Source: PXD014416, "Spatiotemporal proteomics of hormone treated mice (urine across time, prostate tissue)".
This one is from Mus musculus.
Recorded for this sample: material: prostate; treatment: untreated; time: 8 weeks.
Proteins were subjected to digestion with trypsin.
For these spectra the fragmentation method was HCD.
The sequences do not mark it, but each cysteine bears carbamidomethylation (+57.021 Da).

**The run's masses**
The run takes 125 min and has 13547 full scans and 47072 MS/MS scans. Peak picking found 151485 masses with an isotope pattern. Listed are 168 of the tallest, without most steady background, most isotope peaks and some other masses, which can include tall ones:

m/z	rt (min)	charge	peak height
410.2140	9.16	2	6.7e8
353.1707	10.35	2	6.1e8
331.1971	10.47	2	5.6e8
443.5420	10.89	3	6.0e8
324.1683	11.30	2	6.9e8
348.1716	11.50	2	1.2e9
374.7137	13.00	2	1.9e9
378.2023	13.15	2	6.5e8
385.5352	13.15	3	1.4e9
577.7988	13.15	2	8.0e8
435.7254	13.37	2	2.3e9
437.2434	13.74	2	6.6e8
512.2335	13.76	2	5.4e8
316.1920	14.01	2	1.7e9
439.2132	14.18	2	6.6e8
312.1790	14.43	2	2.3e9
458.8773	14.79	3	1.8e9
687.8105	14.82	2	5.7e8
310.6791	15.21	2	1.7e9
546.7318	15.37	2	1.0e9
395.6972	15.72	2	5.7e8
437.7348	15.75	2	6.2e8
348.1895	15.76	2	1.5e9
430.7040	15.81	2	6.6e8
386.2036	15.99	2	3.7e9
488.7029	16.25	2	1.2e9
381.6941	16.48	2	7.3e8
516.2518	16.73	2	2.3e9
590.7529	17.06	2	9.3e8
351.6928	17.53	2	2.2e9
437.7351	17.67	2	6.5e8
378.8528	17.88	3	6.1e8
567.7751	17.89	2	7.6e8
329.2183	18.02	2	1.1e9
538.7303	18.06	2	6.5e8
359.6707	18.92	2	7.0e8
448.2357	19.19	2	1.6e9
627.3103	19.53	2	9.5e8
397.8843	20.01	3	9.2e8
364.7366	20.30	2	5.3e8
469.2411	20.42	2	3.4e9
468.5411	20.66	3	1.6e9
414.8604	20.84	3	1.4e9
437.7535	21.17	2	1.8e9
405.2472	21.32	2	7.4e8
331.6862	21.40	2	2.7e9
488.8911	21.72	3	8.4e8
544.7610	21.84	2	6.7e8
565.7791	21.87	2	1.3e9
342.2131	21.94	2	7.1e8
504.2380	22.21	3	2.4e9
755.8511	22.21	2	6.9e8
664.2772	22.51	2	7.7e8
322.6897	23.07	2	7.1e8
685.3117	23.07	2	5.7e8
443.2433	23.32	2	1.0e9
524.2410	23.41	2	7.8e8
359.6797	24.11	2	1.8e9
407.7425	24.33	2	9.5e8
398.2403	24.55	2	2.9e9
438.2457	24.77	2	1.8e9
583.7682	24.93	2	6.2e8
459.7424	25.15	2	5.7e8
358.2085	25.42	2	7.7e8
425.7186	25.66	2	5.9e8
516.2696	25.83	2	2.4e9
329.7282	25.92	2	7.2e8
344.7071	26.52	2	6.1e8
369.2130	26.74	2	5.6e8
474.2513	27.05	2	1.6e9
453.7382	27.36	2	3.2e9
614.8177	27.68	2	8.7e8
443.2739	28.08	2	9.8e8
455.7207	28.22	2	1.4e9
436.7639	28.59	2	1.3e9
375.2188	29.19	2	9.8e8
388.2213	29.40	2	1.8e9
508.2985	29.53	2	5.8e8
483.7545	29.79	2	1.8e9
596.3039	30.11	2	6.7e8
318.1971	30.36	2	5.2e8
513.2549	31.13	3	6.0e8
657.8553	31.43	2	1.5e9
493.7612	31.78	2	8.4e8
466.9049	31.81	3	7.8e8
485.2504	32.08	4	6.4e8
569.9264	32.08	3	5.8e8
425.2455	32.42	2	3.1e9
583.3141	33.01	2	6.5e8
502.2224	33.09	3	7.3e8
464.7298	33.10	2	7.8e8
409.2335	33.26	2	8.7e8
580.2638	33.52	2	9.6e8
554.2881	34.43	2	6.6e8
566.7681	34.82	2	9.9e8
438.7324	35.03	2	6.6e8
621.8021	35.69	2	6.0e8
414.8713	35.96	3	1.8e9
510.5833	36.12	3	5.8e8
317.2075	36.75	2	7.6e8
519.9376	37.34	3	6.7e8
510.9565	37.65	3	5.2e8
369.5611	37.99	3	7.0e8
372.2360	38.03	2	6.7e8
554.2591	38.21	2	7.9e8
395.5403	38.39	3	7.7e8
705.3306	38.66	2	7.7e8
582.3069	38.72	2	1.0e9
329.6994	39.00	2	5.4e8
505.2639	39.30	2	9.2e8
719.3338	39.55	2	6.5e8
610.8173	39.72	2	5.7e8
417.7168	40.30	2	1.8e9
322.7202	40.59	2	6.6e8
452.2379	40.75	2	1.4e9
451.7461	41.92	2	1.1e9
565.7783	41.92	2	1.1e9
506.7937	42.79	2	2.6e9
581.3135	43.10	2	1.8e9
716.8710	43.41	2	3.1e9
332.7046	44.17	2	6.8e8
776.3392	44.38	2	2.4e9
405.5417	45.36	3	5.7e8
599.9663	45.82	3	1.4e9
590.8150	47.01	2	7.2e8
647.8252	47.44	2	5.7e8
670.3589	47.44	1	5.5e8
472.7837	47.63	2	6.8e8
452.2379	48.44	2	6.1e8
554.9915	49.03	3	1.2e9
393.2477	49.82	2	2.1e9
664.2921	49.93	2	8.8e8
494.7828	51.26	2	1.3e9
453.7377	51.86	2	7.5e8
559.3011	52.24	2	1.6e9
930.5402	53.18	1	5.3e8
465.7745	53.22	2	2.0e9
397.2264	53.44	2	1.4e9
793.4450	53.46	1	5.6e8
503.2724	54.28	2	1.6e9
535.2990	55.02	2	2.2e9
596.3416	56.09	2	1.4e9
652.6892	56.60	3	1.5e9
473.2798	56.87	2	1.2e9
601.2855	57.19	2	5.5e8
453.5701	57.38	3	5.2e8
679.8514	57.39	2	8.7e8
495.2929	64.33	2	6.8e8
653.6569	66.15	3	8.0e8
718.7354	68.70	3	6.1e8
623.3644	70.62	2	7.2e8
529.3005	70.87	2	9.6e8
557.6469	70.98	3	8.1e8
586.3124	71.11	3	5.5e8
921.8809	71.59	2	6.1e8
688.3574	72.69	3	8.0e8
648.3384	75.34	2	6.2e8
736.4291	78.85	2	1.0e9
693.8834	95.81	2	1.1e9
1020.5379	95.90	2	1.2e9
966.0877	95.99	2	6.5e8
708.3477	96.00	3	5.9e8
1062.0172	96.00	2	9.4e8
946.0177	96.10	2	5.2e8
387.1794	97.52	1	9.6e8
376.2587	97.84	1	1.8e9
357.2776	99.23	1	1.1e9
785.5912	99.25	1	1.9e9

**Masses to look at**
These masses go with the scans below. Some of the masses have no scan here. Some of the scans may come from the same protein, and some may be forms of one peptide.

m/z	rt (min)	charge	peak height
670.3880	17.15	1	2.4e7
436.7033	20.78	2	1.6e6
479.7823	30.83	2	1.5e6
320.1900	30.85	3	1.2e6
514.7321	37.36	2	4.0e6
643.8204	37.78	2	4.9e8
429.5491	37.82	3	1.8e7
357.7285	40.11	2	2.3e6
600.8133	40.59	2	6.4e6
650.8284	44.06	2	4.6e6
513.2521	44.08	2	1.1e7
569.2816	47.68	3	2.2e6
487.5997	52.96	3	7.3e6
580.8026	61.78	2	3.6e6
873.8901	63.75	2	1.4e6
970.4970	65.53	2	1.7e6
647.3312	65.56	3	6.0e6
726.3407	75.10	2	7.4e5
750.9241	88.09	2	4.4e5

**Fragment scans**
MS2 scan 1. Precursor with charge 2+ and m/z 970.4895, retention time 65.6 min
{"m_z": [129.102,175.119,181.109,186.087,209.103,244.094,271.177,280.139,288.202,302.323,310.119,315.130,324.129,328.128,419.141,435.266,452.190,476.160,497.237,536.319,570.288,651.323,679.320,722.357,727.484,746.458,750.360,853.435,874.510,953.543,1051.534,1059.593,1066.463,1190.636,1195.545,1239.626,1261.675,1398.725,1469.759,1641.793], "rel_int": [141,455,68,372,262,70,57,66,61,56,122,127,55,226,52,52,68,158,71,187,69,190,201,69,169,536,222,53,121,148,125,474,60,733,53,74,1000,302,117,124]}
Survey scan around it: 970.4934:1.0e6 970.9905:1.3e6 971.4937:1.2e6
Best match: ANIGDAHAMGQQPITFLR
How sure: secure
Explained peaks:
175.119,y1
288.202,y2
435.266,y3
536.319,y4
746.458,y6
874.510,y7
1059.593,y9
1190.636,y10
1261.675,y11
1398.725,y12
1469.759,y13
1641.793,y15
186.087,b2
679.320,b7
750.360,b8
1066.463,b11
271.177,a3
651.323,a7
722.357,a8
181.109,internal-AH-CO
209.103,internal-AH
244.094,internal-GDA
280.139,internal-AHA
324.129,internal-DAH

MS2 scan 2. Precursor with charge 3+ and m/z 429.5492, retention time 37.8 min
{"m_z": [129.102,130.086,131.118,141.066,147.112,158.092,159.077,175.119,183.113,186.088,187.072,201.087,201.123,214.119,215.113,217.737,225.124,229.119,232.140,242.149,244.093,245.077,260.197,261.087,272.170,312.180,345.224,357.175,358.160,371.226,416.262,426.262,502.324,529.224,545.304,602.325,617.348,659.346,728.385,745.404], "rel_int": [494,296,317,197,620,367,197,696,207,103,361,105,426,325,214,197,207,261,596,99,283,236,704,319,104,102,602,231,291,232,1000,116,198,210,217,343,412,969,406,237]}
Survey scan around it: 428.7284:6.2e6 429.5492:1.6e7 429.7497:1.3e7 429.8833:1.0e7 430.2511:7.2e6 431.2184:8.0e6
Best match: VNADEVGGEALGR
How sure: secure
Explained peaks:
175.119,y1
232.140,y2
345.224,y3
416.262,y4
545.304,y5
602.325,y6
659.346,y7
214.119,b2
529.224,b5
158.092,y1-NH3
215.113,y2-NH3
159.077,internal-AD-CO
186.088,internal-NA
187.072,internal-AD
201.087,internal-EA
201.123,internal-EV-CO
229.119,internal-EV
242.149,internal-ALG
244.093,internal-GGE
245.077,internal-DE

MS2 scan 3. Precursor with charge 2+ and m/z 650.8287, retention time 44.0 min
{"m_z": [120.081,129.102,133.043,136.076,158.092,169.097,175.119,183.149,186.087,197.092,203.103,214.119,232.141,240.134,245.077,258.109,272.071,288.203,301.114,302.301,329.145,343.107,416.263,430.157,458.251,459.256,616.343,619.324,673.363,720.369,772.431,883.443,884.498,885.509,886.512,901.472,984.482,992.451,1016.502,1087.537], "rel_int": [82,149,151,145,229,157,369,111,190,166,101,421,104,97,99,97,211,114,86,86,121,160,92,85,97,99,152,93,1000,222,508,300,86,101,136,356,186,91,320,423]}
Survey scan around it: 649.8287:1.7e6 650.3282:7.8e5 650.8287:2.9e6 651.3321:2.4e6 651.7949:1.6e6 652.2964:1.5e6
Relative to scan 2, this peptide measures about 14.02 Da heavier. The peaks in common include scan 2's b2, y1, y2 and y4. Moved by the same mass: that scan's y6 to 616.343, y7 to 673.363.
Best match: VNADEVGGE[Methyl]ALGR
How sure: probable
Explained peaks:
175.119,y1
232.141,y2
416.263,y4
616.343,y6
673.363,y7
772.431,y8
901.472,y9
1016.502,y10
1087.537,y11
214.119,b2
158.092,y1-NH3
197.092,b2-NH3
186.087,internal-NA
245.077,internal-DE
258.109,internal-GGE[Methyl]
301.114,internal-NAD
329.145,internal-GGE[Methyl]A
430.157,internal-NADE

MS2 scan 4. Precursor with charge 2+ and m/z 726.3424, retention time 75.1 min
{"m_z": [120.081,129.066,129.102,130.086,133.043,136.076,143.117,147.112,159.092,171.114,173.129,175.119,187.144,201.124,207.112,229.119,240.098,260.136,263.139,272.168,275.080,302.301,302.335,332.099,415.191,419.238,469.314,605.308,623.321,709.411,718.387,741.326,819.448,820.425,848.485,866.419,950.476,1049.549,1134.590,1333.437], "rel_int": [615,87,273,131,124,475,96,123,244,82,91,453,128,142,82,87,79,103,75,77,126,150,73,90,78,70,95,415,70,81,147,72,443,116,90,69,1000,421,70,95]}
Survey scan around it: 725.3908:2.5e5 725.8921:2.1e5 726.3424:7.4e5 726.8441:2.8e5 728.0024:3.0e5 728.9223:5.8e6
Best match: AGGGCVMTIGEMLR
How sure: secure
Explained peaks:
175.119,y1
419.238,y3
605.308,y5
718.387,y6
819.448,y7
950.476,y8
1049.549,y9
129.066,b2
143.117,internal-IG-CO
171.114,internal-IG
275.080,internal-GGC
133.043,Imm-C(cam)

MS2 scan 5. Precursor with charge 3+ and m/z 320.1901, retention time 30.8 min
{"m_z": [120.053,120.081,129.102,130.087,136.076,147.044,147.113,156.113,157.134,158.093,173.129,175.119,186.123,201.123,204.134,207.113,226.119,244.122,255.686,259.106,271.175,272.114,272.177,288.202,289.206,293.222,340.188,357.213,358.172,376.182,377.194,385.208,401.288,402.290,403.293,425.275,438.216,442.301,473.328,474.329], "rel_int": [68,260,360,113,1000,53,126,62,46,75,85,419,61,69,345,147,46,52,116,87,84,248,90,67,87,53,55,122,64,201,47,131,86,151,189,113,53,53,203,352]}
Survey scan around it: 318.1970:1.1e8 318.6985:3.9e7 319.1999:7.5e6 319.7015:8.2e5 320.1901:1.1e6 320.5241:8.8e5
Best match: IKDLLGN[Deamidated]GK
How sure: secure
Explained peaks:
147.113,y1
204.134,y2
376.182,y4
357.213,b3
129.102,y1-H2O
130.087,y1-NH3
186.123,y2-H2O
358.172,y4-H2O
340.188,b3-NH3

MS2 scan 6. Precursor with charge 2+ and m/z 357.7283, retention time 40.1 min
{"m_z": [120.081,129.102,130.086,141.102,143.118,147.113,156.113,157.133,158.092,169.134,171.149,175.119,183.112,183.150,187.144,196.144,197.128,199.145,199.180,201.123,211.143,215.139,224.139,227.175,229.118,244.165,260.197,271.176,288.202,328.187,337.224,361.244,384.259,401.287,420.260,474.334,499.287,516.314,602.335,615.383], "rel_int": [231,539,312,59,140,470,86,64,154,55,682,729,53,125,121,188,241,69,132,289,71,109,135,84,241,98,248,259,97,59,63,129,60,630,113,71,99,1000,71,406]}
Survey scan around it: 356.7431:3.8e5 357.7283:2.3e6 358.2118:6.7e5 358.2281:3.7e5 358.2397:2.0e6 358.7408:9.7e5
Best match: VVQAGLK
How sure: probable
Explained peaks:
147.113,y1
260.197,y2
516.314,y5
615.383,y6
199.145,b2
129.102,y1-H2O
130.086,y1-NH3
499.287,y5-NH3
171.149,a2

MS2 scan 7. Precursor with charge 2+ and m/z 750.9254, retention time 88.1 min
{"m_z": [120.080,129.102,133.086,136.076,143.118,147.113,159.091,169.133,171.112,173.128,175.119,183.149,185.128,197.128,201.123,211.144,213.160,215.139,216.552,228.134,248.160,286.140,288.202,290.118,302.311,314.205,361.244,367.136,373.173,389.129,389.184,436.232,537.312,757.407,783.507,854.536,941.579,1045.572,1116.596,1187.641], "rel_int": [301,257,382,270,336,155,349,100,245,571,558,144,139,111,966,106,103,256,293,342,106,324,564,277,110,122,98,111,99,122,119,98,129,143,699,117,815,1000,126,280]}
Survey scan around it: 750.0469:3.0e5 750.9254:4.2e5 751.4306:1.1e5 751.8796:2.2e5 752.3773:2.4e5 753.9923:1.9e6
Best match: TVLAAPLLMSTDLR
How sure: probable
Explained peaks:
175.119,y1
288.202,y2
1045.572,y9
1116.596,y10
1187.641,y11
201.123,b2
314.205,b3
173.128,a2

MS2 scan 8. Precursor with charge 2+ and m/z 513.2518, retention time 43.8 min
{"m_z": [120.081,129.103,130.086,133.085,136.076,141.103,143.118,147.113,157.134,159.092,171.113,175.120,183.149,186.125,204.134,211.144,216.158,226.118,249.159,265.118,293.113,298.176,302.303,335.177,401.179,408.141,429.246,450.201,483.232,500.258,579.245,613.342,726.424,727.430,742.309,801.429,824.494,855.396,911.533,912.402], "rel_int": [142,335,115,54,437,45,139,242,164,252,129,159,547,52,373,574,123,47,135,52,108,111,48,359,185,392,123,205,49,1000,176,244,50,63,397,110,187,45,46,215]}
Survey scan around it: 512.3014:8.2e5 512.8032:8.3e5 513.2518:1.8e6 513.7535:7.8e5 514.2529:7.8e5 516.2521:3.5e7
Best match: LGIYEDMGK
How sure: secure
Explained peaks:
147.113,y1
204.134,y2
335.177,y3
450.201,y4
579.245,y5
742.309,y6
855.396,y7
171.113,b2
129.103,y1-H2O
130.086,y1-NH3
186.125,y2-H2O
429.246,b4-H2O
143.118,a2
408.141,internal-YED
136.076,Imm-Y
Probably mixed in: LSPLLPGGGGR (2+, m/z 512.30): y1 175.120, b3 298.176, y6 500.258, y7 613.342, y8 726.424

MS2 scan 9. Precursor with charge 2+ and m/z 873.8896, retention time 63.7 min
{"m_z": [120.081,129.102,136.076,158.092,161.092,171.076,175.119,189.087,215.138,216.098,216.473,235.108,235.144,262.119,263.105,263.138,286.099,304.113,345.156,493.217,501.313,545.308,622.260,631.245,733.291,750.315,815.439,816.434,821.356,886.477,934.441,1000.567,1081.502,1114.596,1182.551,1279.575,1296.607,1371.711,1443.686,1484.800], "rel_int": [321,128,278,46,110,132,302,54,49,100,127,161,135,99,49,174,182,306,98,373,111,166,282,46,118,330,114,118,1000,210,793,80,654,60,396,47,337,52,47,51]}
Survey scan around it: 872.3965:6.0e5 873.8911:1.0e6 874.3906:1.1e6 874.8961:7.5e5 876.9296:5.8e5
Best match: TSDFNTFLAQEGCTR
How sure: secure
Explained peaks:
175.119,y1
493.217,y4
622.260,y5
750.315,y6
821.356,y7
934.441,y8
1081.502,y9
1182.551,y10
1296.607,y11
1443.686,y12
189.087,b2
304.113,b3
158.092,y1-NH3
733.291,y6-NH3
1279.575,y11-NH3
171.076,b2-H2O
286.099,b3-H2O
161.092,a2
216.098,internal-NT
262.119,internal-FN
120.081,Imm-F

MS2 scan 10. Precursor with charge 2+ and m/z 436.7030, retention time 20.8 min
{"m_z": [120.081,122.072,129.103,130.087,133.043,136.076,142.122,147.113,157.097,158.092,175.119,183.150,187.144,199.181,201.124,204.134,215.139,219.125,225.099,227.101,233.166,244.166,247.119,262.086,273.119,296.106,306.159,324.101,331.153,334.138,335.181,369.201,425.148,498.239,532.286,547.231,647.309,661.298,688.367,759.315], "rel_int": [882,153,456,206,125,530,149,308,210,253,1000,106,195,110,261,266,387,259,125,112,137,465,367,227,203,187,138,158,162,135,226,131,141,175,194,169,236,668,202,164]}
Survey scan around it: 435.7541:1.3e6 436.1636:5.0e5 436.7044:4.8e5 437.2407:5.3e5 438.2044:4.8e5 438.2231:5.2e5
Best match: ITCYMGK
How sure: secure
Explained peaks:
147.113,y1
204.134,y2
498.239,y4
759.315,y6
215.139,b2
129.103,y1-H2O
130.087,y1-NH3
187.144,a2
425.148,internal-TCY
133.043,Imm-C(cam)
136.076,Imm-Y

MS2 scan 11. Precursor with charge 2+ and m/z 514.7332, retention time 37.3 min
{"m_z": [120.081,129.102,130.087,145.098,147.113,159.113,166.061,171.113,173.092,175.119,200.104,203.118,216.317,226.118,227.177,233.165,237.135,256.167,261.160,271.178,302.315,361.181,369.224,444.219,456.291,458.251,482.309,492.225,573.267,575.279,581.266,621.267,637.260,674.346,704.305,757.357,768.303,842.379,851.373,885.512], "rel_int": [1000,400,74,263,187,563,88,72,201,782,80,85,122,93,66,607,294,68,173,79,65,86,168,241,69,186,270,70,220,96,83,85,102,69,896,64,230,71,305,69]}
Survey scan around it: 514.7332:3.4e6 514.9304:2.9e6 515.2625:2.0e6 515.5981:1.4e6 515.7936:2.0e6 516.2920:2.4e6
Best match: LFM[Oxidation]EMADR
How sure: probable
Explained peaks:
175.119,y1
361.181,y3
492.225,y4
621.267,y5
768.303,y6
261.160,b2
704.305,y6-CH4SO
851.373,y7-CH4SO
233.165,a2
120.081,Imm-F

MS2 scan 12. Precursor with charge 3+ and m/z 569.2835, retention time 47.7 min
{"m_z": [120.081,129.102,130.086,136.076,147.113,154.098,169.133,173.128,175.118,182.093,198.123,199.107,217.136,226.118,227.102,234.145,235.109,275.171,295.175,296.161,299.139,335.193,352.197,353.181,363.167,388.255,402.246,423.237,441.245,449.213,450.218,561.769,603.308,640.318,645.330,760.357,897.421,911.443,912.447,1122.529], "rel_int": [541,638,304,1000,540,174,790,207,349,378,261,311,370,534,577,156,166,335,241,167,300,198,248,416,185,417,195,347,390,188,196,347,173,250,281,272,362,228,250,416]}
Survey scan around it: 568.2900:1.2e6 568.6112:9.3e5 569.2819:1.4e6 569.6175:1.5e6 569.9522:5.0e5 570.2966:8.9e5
Best match: LMPELPQHDQDNLR
How sure: probable
Explained peaks:
175.118,y1
402.246,y3
645.330,y5
760.357,y6
897.421,y7
449.213,y7²⁺
1122.529,y9
561.769,y9²⁺
217.136,a2

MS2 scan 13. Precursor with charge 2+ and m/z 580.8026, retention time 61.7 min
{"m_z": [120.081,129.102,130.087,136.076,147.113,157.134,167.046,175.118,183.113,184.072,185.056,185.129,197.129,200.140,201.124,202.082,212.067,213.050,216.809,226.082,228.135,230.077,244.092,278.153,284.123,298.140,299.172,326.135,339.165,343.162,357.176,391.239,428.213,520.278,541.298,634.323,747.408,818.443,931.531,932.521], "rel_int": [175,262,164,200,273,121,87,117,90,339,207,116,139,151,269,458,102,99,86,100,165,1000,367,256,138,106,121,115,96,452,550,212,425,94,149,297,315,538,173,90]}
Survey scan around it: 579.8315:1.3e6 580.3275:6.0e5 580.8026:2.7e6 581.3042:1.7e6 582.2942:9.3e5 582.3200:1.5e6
Best match: NDIAINELMK
How sure: secure
Explained peaks:
147.113,y1
278.153,y2
391.239,y3
520.278,y4
634.323,y5
747.408,y6
818.443,y7
931.531,y8
230.077,b2
343.162,b3
129.102,y1-H2O
130.087,y1-NH3
212.067,b2-H2O
213.050,b2-NH3
326.135,b3-NH3
202.082,a2
157.134,internal-IA-CO
185.129,internal-IA
200.140,internal-IN-CO
226.082,internal-NE-H2O
228.135,internal-IN
244.092,internal-NE
299.172,internal-AIN
339.165,internal-INE-H2O
357.176,internal-INE
428.213,internal-AINE

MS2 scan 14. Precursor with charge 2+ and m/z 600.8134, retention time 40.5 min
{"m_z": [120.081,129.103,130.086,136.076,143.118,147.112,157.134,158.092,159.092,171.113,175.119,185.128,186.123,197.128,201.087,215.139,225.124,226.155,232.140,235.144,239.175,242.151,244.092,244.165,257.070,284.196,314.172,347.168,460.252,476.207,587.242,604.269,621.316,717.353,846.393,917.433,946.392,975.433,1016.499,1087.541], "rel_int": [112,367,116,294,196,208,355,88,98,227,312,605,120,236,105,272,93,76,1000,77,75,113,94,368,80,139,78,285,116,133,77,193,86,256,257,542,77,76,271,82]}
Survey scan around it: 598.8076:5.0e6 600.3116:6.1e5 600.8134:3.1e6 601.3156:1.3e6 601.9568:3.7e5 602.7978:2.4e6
Best match: LAVAELQEN[Deamidated]GR
How sure: secure
Explained peaks:
175.119,y1
232.140,y2
347.168,y3
476.207,y4
604.269,y5
717.353,y6
846.393,y7
917.433,y8
1016.499,y9
1087.541,y10
185.128,b2
284.196,b3
158.092,y1-NH3
587.242,y5-NH3
157.134,a2
143.118,internal-AV-CO
171.113,internal-AV
201.087,internal-AE
242.151,internal-LQ
314.172,internal-AEL

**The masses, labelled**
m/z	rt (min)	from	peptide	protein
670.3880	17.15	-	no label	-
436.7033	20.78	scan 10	ITCYMGK	Cfh
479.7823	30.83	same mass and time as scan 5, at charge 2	IKDLLGN[Deamidated]GK	Pgm2l1
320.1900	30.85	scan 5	IKDLLGN[Deamidated]GK	Pgm2l1
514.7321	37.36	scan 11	LFM[Oxidation]EMADR	Naga
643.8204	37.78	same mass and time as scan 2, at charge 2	VNADEVGGEALGR	Hbb-bs
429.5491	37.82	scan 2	VNADEVGGEALGR	Hbb-bs
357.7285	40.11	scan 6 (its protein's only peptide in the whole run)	VVQAGLK	Chsy1 (rests on one peptide)
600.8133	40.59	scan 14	LAVAELQEN[Deamidated]GR	Pgm2l1
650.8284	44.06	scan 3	VNADEVGGE[Methyl]ALGR	Hbb-bs
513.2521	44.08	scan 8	LGIYEDMGK	Naga
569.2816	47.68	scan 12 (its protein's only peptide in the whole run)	LMPELPQHDQDNLR	Ltn1 (rests on one peptide)
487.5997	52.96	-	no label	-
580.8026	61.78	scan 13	NDIAINELMK	Psmd7
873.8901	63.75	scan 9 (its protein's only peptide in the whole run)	TSDFNTFLAQEGCTR	Chordc1 (rests on one peptide)
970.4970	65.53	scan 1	ANIGDAHAMGQQPITFLR	Gpt2
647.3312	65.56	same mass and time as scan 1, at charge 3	ANIGDAHAMGQQPITFLR	Gpt2
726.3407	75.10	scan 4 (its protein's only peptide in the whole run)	AGGGCVMTIGEMLR	Prpf38b (rests on one peptide)
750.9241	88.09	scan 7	TVLAAPLLMSTDLR	Naga

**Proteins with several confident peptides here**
- Scans 5 and 14: 2 peptides of Glucose 1,6-bisphosphate synthase (Pgm2l1, Q8CAA7). These scans cover residues 338-348 and 418-426 of its 621 residues.
- Scans 7, 8 and 11: 3 peptides of Alpha-N-acetylgalactosaminidase (Naga, Q9QWR8). These scans cover residues 54-61, 116-124 and 274-287 of its 415 residues.